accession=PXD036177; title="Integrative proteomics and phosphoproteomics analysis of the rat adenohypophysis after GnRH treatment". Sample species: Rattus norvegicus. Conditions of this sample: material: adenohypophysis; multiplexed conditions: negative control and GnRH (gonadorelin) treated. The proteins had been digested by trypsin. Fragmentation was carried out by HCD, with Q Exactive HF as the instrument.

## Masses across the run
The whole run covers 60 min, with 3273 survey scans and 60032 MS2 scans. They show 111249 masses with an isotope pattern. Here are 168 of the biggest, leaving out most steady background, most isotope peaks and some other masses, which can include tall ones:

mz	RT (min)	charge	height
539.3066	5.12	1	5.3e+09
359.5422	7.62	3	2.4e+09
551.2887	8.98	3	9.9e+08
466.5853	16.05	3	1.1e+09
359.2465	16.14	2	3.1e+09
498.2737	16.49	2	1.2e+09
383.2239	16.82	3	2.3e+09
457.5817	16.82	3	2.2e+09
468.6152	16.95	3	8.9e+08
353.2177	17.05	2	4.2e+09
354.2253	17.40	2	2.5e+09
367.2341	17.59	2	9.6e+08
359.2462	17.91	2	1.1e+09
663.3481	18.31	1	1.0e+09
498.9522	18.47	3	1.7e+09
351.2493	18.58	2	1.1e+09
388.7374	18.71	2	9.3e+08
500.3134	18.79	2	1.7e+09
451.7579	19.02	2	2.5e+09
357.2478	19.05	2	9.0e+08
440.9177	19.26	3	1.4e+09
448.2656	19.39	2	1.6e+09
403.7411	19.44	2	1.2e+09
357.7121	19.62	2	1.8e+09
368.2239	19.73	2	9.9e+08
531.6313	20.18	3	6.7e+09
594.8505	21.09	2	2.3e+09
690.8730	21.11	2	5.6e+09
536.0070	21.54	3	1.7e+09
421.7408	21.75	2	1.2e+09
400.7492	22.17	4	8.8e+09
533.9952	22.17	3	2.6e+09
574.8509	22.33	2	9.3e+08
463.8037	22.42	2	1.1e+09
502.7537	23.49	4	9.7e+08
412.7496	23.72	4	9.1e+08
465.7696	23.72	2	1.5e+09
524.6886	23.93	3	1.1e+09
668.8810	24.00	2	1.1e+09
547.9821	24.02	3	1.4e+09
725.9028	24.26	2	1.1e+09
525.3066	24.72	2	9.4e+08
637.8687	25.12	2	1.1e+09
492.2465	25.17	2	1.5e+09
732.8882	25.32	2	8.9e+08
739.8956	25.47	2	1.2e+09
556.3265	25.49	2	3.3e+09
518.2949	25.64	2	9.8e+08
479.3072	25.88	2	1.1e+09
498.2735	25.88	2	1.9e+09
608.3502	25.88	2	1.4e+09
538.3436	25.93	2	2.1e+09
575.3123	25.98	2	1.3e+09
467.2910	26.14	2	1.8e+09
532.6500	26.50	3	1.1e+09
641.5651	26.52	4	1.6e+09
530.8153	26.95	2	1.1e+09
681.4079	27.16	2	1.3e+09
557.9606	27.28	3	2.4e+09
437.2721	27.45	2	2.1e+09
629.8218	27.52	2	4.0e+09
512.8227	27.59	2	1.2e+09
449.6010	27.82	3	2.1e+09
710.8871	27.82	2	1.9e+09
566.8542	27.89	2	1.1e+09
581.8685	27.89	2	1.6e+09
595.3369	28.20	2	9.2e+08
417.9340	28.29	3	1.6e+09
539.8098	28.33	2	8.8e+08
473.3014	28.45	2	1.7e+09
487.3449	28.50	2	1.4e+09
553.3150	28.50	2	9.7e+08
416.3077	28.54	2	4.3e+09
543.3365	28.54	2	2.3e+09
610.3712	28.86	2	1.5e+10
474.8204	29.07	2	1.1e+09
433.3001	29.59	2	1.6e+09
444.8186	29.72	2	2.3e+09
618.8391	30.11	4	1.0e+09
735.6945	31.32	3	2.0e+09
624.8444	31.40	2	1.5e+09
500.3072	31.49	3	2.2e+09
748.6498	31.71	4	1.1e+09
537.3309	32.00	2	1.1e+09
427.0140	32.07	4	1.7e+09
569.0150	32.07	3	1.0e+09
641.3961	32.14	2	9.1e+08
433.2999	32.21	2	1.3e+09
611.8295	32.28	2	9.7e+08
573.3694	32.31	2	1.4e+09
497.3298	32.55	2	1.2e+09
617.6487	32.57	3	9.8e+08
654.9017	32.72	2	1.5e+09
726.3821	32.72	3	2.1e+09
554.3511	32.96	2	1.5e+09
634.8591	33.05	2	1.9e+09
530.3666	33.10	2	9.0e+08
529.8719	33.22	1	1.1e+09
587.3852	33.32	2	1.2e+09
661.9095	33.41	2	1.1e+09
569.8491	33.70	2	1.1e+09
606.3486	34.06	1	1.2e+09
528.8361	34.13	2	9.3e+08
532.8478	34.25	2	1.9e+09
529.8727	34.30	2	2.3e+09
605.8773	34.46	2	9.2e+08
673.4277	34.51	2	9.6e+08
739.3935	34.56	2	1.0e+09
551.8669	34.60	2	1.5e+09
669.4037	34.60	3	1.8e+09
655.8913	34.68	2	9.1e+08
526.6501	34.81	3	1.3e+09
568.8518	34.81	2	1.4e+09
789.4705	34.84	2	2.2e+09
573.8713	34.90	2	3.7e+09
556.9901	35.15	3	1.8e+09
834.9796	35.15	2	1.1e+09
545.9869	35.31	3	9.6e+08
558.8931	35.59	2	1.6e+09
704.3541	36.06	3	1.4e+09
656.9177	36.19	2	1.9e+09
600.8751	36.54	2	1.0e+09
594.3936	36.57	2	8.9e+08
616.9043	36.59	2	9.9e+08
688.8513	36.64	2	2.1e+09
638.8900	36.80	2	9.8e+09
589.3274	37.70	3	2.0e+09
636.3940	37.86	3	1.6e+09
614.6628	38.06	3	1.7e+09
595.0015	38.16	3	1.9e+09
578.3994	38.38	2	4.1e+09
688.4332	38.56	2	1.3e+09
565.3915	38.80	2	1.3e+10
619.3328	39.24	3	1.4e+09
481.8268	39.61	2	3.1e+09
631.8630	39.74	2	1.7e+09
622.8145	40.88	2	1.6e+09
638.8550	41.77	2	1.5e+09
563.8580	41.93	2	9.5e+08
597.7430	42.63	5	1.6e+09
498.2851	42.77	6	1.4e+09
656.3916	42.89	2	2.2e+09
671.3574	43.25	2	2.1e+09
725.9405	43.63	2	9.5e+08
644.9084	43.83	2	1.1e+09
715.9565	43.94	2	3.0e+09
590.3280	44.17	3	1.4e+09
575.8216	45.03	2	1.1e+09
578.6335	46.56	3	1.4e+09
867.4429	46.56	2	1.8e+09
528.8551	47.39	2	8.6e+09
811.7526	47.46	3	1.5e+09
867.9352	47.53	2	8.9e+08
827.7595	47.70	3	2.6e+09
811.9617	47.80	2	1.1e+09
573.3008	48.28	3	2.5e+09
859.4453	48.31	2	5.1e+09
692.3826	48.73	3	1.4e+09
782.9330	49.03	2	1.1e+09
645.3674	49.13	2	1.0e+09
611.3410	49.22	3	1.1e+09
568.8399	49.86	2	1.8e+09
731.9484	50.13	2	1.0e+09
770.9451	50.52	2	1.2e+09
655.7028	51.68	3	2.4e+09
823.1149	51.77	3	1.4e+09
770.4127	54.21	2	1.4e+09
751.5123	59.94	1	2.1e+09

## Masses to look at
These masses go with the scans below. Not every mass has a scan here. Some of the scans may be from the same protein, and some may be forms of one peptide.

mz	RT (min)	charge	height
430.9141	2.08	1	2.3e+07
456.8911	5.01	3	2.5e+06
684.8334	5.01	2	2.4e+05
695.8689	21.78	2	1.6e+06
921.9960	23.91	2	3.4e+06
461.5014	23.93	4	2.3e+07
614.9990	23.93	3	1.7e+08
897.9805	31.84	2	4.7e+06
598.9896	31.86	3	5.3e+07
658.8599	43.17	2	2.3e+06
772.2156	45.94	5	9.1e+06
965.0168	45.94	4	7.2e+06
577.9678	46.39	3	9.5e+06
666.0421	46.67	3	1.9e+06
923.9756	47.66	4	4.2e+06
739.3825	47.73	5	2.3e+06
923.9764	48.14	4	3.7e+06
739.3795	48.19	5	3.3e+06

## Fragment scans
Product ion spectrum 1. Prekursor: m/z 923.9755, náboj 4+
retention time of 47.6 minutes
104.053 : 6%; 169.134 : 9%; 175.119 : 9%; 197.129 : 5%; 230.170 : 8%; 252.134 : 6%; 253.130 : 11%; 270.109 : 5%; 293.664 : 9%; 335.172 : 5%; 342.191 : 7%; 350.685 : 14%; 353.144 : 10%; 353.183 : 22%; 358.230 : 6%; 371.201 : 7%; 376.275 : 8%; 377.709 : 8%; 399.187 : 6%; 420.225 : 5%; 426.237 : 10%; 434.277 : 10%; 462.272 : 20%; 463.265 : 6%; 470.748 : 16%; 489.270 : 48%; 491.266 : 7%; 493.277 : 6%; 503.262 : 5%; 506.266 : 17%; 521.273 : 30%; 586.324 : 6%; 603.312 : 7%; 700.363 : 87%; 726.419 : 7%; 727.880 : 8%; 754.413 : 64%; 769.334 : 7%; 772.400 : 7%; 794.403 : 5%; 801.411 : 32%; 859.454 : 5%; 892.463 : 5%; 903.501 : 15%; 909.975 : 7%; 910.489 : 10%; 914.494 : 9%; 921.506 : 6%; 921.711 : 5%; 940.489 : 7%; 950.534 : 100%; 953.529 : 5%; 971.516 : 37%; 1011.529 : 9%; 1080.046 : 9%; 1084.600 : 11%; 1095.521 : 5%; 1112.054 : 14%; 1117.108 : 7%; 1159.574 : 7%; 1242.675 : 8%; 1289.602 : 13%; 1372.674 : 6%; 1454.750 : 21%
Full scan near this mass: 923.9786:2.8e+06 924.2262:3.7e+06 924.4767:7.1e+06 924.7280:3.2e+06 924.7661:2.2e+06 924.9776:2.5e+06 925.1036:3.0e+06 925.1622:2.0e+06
Peaks accounted for: y1 = 175.119; y5 = 603.312; y6 = 700.363; y6^2 = 350.685; y7 = 801.411; y8 = 914.494; y9 = 971.516; y10 = 1084.600; y12 = 1242.675; y14 = 1454.750; y14^2 = 727.880; y22^2 = 1112.054; b2 = 358.230; b3 = 489.270; b4 = 586.324; b6 = 754.413; b8 = 950.534; y22-CH4SO^2 = 1080.046; a6 = 726.419; PV-CO internal = 169.134; PV internal = 197.129; PPG internal = 252.134; PDG internal = 270.109; PPGT internal = 353.183; PAPPG internal = 420.225; PPAPV internal = 462.272; PPGPAA internal = 491.266; PPGTPA internal = 521.273; imm M = 104.053; cleaved tag = 230.170
Plausible peptides:
* [+229.1629]-GAMPPAPVPPGTPAPPGPAAMM[+15.9949]PDGTLGLTPPTTER | about even
* [+229.1629]-GAMPPAPVPPGTPAPPGPAAM[+15.9949]MPDGTLGLTPPTTER | about even
Protein: Non-POU domain-containing octamer-binding protein (Nono, Q5FVM4)

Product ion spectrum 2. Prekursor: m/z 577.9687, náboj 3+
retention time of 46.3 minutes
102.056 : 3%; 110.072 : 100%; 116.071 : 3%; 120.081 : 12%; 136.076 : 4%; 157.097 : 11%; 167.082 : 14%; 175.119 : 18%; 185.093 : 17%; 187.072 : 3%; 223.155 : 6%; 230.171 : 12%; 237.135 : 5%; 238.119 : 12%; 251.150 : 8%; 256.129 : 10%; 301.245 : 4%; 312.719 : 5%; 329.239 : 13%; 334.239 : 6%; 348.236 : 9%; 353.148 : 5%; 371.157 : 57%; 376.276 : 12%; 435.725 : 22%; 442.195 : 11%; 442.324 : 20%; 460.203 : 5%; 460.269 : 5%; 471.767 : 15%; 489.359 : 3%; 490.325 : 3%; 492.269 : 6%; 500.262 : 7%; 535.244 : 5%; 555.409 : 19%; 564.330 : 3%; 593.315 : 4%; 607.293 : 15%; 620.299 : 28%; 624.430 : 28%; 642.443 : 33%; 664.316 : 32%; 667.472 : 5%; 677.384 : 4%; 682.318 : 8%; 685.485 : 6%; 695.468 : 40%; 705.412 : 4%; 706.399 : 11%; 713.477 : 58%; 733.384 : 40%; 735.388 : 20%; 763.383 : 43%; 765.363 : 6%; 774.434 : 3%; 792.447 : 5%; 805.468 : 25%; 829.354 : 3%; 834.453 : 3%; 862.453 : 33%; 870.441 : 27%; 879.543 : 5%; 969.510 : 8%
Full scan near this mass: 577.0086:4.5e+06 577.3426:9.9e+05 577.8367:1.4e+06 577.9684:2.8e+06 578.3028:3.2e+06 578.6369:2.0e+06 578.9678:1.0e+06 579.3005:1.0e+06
Peaks accounted for: y1 = 175.119; y3 = 460.269; y4 = 620.299; y5 = 733.384; y6 = 870.441; y6^2 = 435.725; y7 = 969.510; b2 = 492.269; b3 = 607.293; b4 = 664.316; b5 = 763.383; b6 = 862.453; b7^2 = 500.262; a5 = 735.388; a6 = 834.453; GV internal = 157.097; HL-CO internal = 223.155; VH internal = 237.135; HL internal = 251.150; LC[+57.0215]W internal = 460.203; imm H = 110.072; imm F = 120.081; cleaved tag = 230.171
Plausible peptides:
* [+229.1629]-FDDGVVHLC[+57.0215]WVR | almost certain
Protein: sphingosine kinase (Sphk2, A6JB73)
Probably mixed in: [+229.1629]-IFTNSLM[+15.9949]FGTSDR/3 at m/z 578.63, with b2 = 490.325; y5 = 535.244; y6 = 682.318; b4 = 705.412; b5 = 792.447; y7 = 829.354

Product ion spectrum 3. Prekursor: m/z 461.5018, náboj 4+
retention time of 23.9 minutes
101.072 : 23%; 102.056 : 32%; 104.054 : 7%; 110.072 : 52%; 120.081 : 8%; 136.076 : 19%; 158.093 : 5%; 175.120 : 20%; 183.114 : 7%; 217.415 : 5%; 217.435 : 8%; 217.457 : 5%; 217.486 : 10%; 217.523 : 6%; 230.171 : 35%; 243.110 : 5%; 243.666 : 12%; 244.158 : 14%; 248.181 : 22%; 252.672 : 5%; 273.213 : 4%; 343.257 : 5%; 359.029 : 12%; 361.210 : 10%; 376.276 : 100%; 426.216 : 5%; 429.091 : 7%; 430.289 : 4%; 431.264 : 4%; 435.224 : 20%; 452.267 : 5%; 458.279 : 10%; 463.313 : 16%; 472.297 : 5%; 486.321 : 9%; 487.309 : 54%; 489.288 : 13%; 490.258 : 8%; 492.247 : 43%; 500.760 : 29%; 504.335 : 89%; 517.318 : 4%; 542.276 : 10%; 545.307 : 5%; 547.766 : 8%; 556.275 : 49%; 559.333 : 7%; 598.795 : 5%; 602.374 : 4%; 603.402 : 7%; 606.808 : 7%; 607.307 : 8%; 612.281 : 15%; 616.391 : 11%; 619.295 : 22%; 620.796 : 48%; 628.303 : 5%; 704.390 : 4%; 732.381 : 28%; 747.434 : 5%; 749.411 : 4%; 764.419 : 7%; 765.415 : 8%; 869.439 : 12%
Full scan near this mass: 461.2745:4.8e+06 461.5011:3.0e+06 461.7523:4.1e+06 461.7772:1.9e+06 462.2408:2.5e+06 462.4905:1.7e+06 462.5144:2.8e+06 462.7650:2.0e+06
Peaks accounted for: y1 = 376.276; y2 = 504.335; y2^2 = 252.672; y3 = 603.402; b1 = 361.210; b2 = 490.258; b3 = 619.295; b4 = 732.381; b5 = 869.439; b5^2 = 435.224; b6^2 = 492.247; b7^2 = 556.275; b8^2 = 620.796; y2-H2O = 486.321; y2-NH3 = 487.309; y2-NH3^2 = 244.158; b5-H2O^2 = 426.216; b7-NH3^2 = 547.766; b8-NH3^2 = 612.281; a4 = 704.390; NQ internal = 243.110; imm Q = 101.072; imm E = 102.056; imm M = 104.054; imm H = 110.072; cleaved tag = 230.171
Plausible peptides:
* [+229.1629]-MEELHNQEVQK[+229.1629] | almost certain
Protein: Non-POU domain-containing octamer-binding protein (Nono, Q5FVM4)

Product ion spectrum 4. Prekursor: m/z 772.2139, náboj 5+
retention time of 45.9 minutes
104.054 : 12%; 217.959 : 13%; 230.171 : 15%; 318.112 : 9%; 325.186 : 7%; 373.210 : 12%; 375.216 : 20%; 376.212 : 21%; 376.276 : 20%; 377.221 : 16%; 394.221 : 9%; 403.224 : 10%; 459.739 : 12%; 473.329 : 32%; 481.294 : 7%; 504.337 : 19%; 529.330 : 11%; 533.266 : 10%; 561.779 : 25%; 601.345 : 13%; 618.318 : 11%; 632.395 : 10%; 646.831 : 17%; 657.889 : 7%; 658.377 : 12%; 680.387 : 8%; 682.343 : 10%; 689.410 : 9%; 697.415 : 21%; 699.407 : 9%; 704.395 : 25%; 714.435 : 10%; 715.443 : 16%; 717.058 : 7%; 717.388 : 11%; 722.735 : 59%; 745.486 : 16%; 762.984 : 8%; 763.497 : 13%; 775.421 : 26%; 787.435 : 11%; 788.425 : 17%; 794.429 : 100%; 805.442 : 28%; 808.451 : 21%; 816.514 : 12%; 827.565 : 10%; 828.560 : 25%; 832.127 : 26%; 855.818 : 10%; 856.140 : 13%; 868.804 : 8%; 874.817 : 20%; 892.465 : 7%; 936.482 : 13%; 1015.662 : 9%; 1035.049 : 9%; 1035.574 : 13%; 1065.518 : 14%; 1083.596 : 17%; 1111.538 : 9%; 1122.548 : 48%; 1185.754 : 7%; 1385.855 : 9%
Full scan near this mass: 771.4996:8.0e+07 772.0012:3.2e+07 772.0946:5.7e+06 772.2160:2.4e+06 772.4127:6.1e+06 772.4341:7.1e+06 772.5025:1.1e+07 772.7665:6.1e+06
Peaks accounted for: y6^2 = 481.294; y10^2 = 658.377; y18^2 = 1083.596; y18^3 = 722.735; y20^3 = 775.421; y21^3 = 794.429; y22^3 = 832.127; y24^3 = 874.817; b5 = 704.395; b6 = 805.442; b7 = 936.482; b8 = 1065.518; b9 = 1122.548; b6-H2O = 787.435; b6-NH3 = 788.425; MEG internal = 318.112; imm M = 104.054; cleaved tag = 230.171
Plausible peptides:
* [+229.1629]-FGQAATMEGIGAIGGTPPAFNRPAPGAEFAPNK[+229.1629]R | highly likely
Protein: Non-POU domain-containing octamer-binding protein (Nono, Q5FVM4)

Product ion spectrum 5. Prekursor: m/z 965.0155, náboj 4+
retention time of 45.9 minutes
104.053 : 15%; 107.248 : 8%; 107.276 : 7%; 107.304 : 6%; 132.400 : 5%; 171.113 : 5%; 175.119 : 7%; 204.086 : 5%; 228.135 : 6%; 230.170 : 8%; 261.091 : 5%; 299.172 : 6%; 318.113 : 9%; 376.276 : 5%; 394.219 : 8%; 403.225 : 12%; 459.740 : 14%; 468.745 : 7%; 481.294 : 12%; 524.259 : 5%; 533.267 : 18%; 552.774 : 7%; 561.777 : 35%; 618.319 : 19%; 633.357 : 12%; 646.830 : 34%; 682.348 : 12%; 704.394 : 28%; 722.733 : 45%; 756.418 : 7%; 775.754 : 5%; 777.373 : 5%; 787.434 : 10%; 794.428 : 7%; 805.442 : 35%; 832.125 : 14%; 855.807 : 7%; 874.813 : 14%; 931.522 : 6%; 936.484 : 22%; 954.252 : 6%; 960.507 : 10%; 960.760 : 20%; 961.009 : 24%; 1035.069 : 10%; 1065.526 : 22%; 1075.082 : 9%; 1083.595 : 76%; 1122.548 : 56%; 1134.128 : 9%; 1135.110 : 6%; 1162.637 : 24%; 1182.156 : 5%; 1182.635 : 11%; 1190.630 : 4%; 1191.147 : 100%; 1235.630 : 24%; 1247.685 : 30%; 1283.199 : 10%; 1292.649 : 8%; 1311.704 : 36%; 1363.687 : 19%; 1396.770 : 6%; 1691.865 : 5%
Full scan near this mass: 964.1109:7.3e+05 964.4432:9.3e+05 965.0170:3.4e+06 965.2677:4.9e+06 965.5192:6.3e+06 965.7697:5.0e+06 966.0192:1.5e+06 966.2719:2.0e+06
Same neutral mass as scan 4, at another charge and at about the same time. Recurring here: scan 4's b8, b9, y6^2, y18^2, y18^3, y21^3, y22^3 and y24^3.
Peaks accounted for: y1 = 175.119; y6^2 = 481.294; y17^2 = 1035.069; y18^2 = 1083.595; y18^3 = 722.733; y19^2 = 1134.128; y19^3 = 756.418; y20^2 = 1162.637; y21^2 = 1191.147; y21^3 = 794.428; y22^2 = 1247.685; y22^3 = 832.125; y23^2 = 1283.199; y23^3 = 855.807; y24^2 = 1311.704; y24^3 = 874.813; y26^2 = 1396.770; y26^3 = 931.522; b4 = 633.357; b5 = 704.394; b6 = 805.442; b7 = 936.484; b8 = 1065.526; b9 = 1122.548; b10 = 1235.630; b11 = 1292.649; b12 = 1363.687; b16 = 1691.865; y18-NH3^2 = 1075.082; y21-NH3^2 = 1182.635; b6-H2O = 787.434; precursor-H2O^4 = 960.507; precursor-NH3^4 = 960.760; GI internal = 171.113; GIG internal = 228.135; ME internal = 261.091; GIGA internal = 299.172; MEG internal = 318.113; imm M = 104.053; cleaved tag = 230.170; precursor-NH3^4 iso1 = 961.009
Plausible peptides:
* [+229.1629]-FGQAATMEGIGAIGGTPPAFNRPAPGAEFAPNK[+229.1629]R | highly likely
Protein: Non-POU domain-containing octamer-binding protein (Nono, Q5FVM4)

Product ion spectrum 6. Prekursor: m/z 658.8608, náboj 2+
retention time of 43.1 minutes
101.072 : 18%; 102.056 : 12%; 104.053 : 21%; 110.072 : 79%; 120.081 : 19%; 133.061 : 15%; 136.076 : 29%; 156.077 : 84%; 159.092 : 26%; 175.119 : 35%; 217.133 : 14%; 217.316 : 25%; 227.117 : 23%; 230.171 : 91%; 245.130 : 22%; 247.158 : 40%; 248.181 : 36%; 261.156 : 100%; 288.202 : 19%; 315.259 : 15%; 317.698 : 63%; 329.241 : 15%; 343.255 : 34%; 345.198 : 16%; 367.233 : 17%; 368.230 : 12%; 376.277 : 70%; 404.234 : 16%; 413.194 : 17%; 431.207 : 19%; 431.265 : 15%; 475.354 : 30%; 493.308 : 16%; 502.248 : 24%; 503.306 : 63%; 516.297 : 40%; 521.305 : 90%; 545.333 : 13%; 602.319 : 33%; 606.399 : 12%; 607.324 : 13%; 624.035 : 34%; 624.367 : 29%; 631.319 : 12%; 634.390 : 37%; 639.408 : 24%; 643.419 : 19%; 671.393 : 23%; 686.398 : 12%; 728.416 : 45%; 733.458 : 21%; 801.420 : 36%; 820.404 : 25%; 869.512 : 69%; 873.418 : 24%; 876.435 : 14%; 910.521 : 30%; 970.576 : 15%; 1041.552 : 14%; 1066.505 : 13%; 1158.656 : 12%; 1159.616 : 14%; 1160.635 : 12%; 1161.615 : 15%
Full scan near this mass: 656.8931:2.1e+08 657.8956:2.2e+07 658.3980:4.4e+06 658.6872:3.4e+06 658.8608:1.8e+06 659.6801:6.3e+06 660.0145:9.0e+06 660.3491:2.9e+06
Peaks accounted for: y1 = 175.119; y2 = 288.202; y4 = 516.297; y5 = 631.319; b1 = 329.241; b4 = 686.398; b5 = 801.420; y3-NH3 = 368.230; imm E = 102.056; imm M = 104.053; cleaved tag = 230.171
Plausible peptides:
* [+229.1629]-VELDN[+0.9840]MPLR | more likely than not
Protein: Non-POU domain-containing octamer-binding protein (Nono, Q5FVM4), if the peptide is right

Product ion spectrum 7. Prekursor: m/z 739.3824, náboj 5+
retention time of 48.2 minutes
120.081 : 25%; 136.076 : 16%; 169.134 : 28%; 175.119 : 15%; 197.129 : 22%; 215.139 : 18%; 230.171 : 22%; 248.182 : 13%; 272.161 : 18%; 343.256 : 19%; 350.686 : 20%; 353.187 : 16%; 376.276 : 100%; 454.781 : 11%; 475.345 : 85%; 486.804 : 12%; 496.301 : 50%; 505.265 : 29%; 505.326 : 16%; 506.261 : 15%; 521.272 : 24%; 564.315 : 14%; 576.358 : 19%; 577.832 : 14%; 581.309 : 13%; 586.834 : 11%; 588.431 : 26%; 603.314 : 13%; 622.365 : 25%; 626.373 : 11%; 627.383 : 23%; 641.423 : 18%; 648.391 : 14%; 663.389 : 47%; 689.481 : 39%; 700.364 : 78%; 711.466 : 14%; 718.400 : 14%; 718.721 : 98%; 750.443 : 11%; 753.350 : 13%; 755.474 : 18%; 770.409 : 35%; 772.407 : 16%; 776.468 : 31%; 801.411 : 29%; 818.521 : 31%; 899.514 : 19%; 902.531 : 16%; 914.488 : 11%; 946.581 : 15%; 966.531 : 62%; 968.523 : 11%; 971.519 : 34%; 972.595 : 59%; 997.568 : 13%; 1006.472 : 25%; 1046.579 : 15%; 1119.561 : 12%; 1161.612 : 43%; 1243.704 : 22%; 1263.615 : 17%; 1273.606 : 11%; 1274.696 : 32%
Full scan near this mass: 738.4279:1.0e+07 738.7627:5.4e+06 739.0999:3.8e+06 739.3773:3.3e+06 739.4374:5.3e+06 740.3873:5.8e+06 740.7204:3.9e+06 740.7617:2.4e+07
Peaks accounted for: y1 = 175.119; y4 = 506.261; y5 = 603.314; y6 = 700.364; y6^2 = 350.686; y7 = 801.411; y9 = 971.519; b3 = 505.265; b6 = 770.409; b8 = 966.531; b8-CH4SO = 902.531; GTL internal = 272.161; PPGTPA internal = 521.272; cleaved tag = 230.171
Plausible peptides:
* [+229.1629]-GAM[+15.9949]PPAPVPPGTPAPPGPAAMMPDGTLGLTPPTTER | highly likely
Protein: Non-POU domain-containing octamer-binding protein (Nono, Q5FVM4)

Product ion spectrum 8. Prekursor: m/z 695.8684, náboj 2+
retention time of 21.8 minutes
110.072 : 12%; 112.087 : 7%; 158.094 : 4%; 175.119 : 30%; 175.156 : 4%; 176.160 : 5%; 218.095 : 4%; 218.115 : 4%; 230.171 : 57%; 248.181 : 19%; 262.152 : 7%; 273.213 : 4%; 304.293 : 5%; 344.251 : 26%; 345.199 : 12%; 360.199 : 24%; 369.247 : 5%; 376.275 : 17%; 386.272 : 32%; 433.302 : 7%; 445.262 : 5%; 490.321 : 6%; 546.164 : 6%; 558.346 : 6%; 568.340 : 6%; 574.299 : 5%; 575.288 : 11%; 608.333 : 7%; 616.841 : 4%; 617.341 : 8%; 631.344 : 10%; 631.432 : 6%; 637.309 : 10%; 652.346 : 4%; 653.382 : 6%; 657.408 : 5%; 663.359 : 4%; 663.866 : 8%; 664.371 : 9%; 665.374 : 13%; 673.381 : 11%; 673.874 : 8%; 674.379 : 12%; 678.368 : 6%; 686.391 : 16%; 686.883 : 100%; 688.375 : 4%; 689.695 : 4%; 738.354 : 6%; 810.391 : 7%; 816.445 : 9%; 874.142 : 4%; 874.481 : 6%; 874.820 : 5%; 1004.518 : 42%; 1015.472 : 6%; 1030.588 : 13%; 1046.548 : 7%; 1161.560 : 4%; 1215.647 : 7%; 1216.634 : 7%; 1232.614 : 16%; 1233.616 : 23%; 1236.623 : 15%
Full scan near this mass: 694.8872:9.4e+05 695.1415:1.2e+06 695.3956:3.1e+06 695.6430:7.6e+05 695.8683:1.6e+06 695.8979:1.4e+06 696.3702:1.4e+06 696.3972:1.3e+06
Peaks accounted for: y1 = 376.275; y2 = 490.321; y3 = 653.382; y4 = 816.445; y6 = 1046.548; b1 = 345.199; b3 = 575.288; b4 = 738.354; b6 = 1015.472; cleaved tag = 230.171
Plausible peptides:
* [+229.1629]-DTEYYNK[+229.1629] | highly likely
Protein: MHC class II RT1D beta1 chain antigen (RT1-Db1h, O98184)

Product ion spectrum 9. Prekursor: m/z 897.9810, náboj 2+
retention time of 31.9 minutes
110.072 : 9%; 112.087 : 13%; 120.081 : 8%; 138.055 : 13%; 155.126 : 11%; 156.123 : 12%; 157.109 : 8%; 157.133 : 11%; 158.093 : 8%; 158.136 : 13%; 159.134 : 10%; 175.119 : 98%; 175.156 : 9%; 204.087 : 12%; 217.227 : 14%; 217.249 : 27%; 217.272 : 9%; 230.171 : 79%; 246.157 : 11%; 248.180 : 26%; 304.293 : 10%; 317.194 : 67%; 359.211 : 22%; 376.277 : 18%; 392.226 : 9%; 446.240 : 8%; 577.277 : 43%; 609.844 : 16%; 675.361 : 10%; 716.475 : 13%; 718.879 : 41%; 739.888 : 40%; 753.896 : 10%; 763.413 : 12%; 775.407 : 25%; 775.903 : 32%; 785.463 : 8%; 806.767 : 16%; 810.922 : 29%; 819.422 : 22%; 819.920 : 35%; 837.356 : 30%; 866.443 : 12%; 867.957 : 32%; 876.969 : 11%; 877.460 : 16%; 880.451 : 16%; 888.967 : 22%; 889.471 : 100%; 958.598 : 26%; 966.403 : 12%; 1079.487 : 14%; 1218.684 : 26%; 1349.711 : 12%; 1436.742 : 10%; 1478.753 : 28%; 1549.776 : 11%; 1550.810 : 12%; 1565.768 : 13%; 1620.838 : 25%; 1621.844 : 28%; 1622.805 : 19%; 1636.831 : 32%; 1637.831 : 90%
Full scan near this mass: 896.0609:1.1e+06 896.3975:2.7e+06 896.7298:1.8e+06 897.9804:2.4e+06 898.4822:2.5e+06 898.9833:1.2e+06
Peaks accounted for: y1 = 175.119; y2 = 246.157; y3 = 317.194; y4 = 446.240; y5 = 577.277; y7 = 837.356; y8 = 966.403; y9 = 1079.487; y10 = 1436.742; y10^2 = 718.879; b1 = 359.211; b2 = 716.475; b4 = 958.598; b6 = 1218.684; b6^2 = 609.844; b7 = 1349.711; b7^2 = 675.361; b8 = 1478.753; b8^2 = 739.888; b9^2 = 775.407; b10 = 1620.838; b10^2 = 810.922; y1-H2O = 157.109; y1-NH3 = 158.093; precursor-H2O^2 = 888.967; precursor-NH3^2 = 889.471; imm R-NH3 = 112.087; cleaved tag = 230.171; b9^2 iso1 = 775.903; b10 iso1 = 1621.844
Plausible peptides:
* [+229.1629]-EK[+229.1629]LEMEMEAAR | almost certain
Protein: Non-POU domain-containing octamer-binding protein (Nono, Q5FVM4)

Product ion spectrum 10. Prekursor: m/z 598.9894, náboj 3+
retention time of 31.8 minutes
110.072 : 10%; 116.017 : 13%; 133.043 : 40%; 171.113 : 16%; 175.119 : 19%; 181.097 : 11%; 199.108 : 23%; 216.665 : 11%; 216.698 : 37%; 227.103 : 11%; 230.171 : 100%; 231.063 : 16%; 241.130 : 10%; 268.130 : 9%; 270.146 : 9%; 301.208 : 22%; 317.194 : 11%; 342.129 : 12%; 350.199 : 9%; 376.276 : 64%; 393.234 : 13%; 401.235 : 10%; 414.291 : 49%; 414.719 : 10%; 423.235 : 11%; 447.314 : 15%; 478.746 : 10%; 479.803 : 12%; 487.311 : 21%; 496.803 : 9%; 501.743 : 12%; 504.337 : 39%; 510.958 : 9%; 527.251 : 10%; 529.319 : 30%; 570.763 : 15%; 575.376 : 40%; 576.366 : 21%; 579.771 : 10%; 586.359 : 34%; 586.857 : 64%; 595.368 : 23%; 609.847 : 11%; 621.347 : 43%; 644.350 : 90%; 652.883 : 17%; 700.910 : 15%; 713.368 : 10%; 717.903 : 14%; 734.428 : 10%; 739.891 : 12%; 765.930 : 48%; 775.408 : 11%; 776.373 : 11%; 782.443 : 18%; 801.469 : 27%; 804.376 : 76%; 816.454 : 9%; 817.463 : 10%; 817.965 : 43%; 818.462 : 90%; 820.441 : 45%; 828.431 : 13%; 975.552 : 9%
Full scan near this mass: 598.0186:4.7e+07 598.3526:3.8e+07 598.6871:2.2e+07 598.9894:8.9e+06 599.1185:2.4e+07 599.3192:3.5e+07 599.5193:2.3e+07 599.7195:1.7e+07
Same neutral mass as scan 9, at another charge and at about the same time. The peaks in common include scan 9's b6^2, b8^2, b9^2, y1 and y3.
Peaks accounted for: y1 = 175.119; y3 = 317.194; b4^2 = 479.803; b6^2 = 609.847; b8^2 = 739.891; b9^2 = 775.408; cleaved tag = 230.171
Plausible peptides:
* [+229.1629]-EK[+229.1629]LEMEMEAAR | highly likely
Protein: Non-POU domain-containing octamer-binding protein (Nono, Q5FVM4)

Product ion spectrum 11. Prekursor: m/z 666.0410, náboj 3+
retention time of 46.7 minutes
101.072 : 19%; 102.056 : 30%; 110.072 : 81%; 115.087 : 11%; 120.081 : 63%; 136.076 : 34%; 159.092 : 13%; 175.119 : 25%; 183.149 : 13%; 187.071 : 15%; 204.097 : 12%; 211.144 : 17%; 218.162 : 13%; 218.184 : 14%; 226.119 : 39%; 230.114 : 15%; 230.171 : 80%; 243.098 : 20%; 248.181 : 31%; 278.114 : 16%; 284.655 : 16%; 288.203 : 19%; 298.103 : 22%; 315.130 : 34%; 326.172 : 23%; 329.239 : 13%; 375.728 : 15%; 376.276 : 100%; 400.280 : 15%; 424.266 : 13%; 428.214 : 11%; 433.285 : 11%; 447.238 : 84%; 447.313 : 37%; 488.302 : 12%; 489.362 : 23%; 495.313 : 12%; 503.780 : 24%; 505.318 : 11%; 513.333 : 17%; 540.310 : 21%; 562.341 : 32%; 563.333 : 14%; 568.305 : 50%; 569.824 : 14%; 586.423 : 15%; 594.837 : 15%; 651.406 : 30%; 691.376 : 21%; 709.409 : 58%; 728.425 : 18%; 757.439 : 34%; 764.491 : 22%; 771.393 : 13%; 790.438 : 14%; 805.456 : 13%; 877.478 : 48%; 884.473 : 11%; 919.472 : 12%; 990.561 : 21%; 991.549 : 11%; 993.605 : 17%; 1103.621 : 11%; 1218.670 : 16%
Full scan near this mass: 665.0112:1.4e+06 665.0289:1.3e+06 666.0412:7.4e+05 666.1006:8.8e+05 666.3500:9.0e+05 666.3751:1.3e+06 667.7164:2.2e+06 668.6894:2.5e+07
Peaks accounted for: y1 = 175.119; y7 = 691.376; y8 = 790.438; y9 = 877.478; y10 = 990.561; y12 = 1218.670; b4 = 568.305; b4^2 = 284.655; b7^2 = 447.238; b8^2 = 503.780; b10-H2O^2 = 594.837; a4 = 540.310; PLD internal = 326.172; imm H = 110.072; cleaved tag = 230.171
Plausible peptides:
* [+229.1629]-GGSHPLDLLSVTLASGSR | highly likely
Protein: sphingosine kinase (Sphk2, A6JB73)

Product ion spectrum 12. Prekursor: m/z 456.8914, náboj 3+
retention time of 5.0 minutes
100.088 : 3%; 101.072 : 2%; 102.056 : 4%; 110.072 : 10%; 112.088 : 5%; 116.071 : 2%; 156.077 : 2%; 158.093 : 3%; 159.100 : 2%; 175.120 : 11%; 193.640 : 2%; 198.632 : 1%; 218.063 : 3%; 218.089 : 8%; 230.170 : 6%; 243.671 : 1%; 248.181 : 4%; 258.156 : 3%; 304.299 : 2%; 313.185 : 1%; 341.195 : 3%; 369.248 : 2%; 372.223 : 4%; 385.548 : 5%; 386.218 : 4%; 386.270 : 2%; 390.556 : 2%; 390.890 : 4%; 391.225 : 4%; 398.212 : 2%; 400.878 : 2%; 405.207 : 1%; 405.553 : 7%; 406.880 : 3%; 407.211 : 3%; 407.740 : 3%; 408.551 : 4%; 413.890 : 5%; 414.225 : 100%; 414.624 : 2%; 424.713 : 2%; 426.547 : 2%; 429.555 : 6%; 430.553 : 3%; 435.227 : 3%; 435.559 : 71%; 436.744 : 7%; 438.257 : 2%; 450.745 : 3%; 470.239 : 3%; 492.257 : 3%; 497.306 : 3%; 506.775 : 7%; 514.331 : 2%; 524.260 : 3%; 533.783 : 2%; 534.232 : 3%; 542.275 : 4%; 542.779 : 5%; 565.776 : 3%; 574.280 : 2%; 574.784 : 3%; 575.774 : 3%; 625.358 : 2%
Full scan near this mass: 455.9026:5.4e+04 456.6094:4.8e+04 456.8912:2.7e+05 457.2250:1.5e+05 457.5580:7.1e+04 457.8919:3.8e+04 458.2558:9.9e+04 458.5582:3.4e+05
Peaks accounted for: y1 = 175.120; b1 = 386.270; b1^2 = 193.640; b2 = 514.331; b4^2 = 386.218; b5^2 = 450.745; b6^2 = 524.260; y1-NH3 = 158.093; y2-CH4SO = 258.156; y4-CH4SO = 534.232; b2-NH3 = 497.306; b3-NH3 = 625.358; b3-NH3^2 = 313.185; precursor-CH4SO^3 = 435.559; imm Q = 101.072; imm E = 102.056; imm R-NH3 = 112.088; cleaved tag = 230.170
Plausible peptides:
* [+229.1629]-RQQEEM[+15.9949]M[+15.9949]R | highly likely
Protein: Non-POU domain-containing octamer-binding protein (Nono, Q5FVM4)

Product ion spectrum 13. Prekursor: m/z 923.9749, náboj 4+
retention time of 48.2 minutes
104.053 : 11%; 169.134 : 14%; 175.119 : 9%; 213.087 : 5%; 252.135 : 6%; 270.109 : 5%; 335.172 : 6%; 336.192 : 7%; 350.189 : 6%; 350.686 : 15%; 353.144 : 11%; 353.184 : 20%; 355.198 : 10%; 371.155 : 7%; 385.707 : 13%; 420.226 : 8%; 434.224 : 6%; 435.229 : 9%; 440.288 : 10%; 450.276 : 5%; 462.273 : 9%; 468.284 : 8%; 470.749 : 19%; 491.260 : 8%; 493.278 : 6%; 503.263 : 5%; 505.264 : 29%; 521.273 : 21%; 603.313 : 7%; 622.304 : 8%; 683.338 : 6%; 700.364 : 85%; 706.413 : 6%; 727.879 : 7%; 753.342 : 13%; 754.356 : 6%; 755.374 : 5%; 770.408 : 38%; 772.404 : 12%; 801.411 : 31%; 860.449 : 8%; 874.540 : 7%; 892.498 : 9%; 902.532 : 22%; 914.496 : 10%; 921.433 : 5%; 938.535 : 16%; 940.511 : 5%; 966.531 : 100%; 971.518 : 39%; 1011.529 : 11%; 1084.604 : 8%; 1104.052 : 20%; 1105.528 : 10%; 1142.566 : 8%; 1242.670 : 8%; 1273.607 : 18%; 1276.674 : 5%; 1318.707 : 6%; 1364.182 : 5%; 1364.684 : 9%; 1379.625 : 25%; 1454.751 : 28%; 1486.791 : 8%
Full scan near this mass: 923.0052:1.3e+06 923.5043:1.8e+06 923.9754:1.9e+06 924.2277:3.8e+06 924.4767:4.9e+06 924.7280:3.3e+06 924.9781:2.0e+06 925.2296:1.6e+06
Same neutral mass as scan 7, in a different charge state and at about the same time. Recurring here: scan 7's b6, b8, y1, y5, y6, y6^2, y7 and y9.
Peaks accounted for: y1 = 175.119; y5 = 603.313; y6 = 700.364; y6^2 = 350.686; y7 = 801.411; y8 = 914.496; y9 = 971.518; y10 = 1084.604; y12 = 1242.670; y14 = 1454.751; y14^2 = 727.879; y22^2 = 1104.052; y28^2 = 1364.182; b3 = 505.264; b6 = 770.408; b8 = 966.531; b12 = 1318.707; b14 = 1486.791; y6-NH3 = 683.338; b6-CH4SO = 706.413; b8-CH4SO = 902.532; a8 = 938.535; PD internal = 213.087; PPG internal = 252.135; PDG internal = 270.109; PPGT internal = 353.184; PDGT internal = 371.155; PAPPG internal = 420.226; PPAPV internal = 462.273; PPGPAA internal = 491.260; PPGTPA internal = 521.273; imm M = 104.053; y28^2 iso1 = 1364.684
Plausible peptides:
* [+229.1629]-GAM[+15.9949]PPAPVPPGTPAPPGPAAMMPDGTLGLTPPTTER | highly likely
Protein: Non-POU domain-containing octamer-binding protein (Nono, Q5FVM4)

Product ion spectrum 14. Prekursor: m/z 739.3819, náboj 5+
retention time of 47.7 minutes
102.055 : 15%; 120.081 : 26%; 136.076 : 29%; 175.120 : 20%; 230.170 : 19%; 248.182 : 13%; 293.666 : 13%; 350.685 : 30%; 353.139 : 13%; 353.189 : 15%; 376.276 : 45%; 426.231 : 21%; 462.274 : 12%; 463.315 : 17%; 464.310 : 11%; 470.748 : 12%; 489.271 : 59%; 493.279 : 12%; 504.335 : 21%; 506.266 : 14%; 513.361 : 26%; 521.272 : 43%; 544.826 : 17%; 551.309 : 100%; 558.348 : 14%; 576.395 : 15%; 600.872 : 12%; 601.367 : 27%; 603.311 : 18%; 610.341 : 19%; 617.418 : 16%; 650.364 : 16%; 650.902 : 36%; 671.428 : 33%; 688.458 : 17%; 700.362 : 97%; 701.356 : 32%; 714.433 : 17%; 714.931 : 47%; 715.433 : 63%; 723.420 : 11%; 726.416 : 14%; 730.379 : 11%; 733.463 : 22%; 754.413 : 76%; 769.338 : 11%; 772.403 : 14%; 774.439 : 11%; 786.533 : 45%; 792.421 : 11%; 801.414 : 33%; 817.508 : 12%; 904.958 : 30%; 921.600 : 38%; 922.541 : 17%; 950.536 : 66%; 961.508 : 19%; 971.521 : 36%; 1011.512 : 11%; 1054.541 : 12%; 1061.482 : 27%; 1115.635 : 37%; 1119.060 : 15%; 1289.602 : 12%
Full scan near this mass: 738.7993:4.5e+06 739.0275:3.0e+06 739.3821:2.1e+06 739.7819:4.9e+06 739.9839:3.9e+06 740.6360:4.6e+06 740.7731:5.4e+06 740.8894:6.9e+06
Same precursor as scan 7. A modification may sit on another residue here, which would move the fragments between the two sites. The peaks in common include that scan's y1, y5, y6, y6^2, y7 and y9.
Peaks accounted for: y1 = 175.120; y5 = 603.311; y6 = 700.362; y6^2 = 350.685; y7 = 801.414; y9 = 971.521; b3 = 489.271; b6 = 754.413; b8 = 950.536; a6 = 726.416; a8 = 922.541; PPAPV internal = 462.274; PPGTPA internal = 521.272; imm E = 102.055; cleaved tag = 230.170
Plausible peptides:
* [+229.1629]-GAMPPAPVPPGTPAPPGPAAM[+15.9949]MPDGTLGLTPPTTER | about even
* [+229.1629]-GAMPPAPVPPGTPAPPGPAAMM[+15.9949]PDGTLGLTPPTTER | less likely
Protein: Non-POU domain-containing octamer-binding protein (Nono, Q5FVM4)

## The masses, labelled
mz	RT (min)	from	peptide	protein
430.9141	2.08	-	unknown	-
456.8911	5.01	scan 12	[+229.1629]-RQQEEM[+15.9949]M[+15.9949]R	Nono
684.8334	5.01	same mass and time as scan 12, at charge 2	[+229.1629]-RQQEEM[+15.9949]M[+15.9949]R	Nono
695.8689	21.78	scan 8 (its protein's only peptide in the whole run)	[+229.1629]-DTEYYNK[+229.1629]	RT1-Db1h (rests on one peptide)
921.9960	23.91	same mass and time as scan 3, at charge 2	[+229.1629]-MEELHNQEVQK[+229.1629]	Nono
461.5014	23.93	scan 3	[+229.1629]-MEELHNQEVQK[+229.1629]	Nono
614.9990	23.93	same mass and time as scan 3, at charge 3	[+229.1629]-MEELHNQEVQK[+229.1629]	Nono
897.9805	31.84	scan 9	[+229.1629]-EK[+229.1629]LEMEMEAAR	Nono
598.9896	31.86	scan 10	[+229.1629]-EK[+229.1629]LEMEMEAAR	Nono
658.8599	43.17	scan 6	[+229.1629]-VELDN[+0.9840]MPLR (uncertain)	Nono, if the peptide is right
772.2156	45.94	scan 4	[+229.1629]-FGQAATMEGIGAIGGTPPAFNRPAPGAEFAPNK[+229.1629]R	Nono
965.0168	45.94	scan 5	[+229.1629]-FGQAATMEGIGAIGGTPPAFNRPAPGAEFAPNK[+229.1629]R	Nono
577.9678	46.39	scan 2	[+229.1629]-FDDGVVHLC[+57.0215]WVR	Sphk2
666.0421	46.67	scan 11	[+229.1629]-GGSHPLDLLSVTLASGSR	Sphk2
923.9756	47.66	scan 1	[+229.1629]-GAMPPAPVPPGTPAPPGPAAMM[+15.9949]PDGTLGLTPPTTER (site uncertain)	Nono
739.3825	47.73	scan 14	[+229.1629]-GAMPPAPVPPGTPAPPGPAAM[+15.9949]MPDGTLGLTPPTTER (site uncertain)	Nono
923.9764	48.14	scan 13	[+229.1629]-GAM[+15.9949]PPAPVPPGTPAPPGPAAMMPDGTLGLTPPTTER	Nono
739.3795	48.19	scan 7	[+229.1629]-GAM[+15.9949]PPAPVPPGTPAPPGPAAMMPDGTLGLTPPTTER	Nono

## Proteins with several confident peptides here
- Scans 1, 3, 4, 5, 7, 9, 10, 12, 13 and 14: 5 peptides of Non-POU domain-containing octamer-binding protein (Nono, Q5FVM4). These scans cover residues 299-309, 331-341, 362-369 and 404-473 of its 476 residues. Scan 6 may belong here too.
- Scans 2 and 11: 2 peptides of sphingosine kinase (Sphk2, A6JB73). These scans cover residues 276-293 and 524-535 of its 616 residues.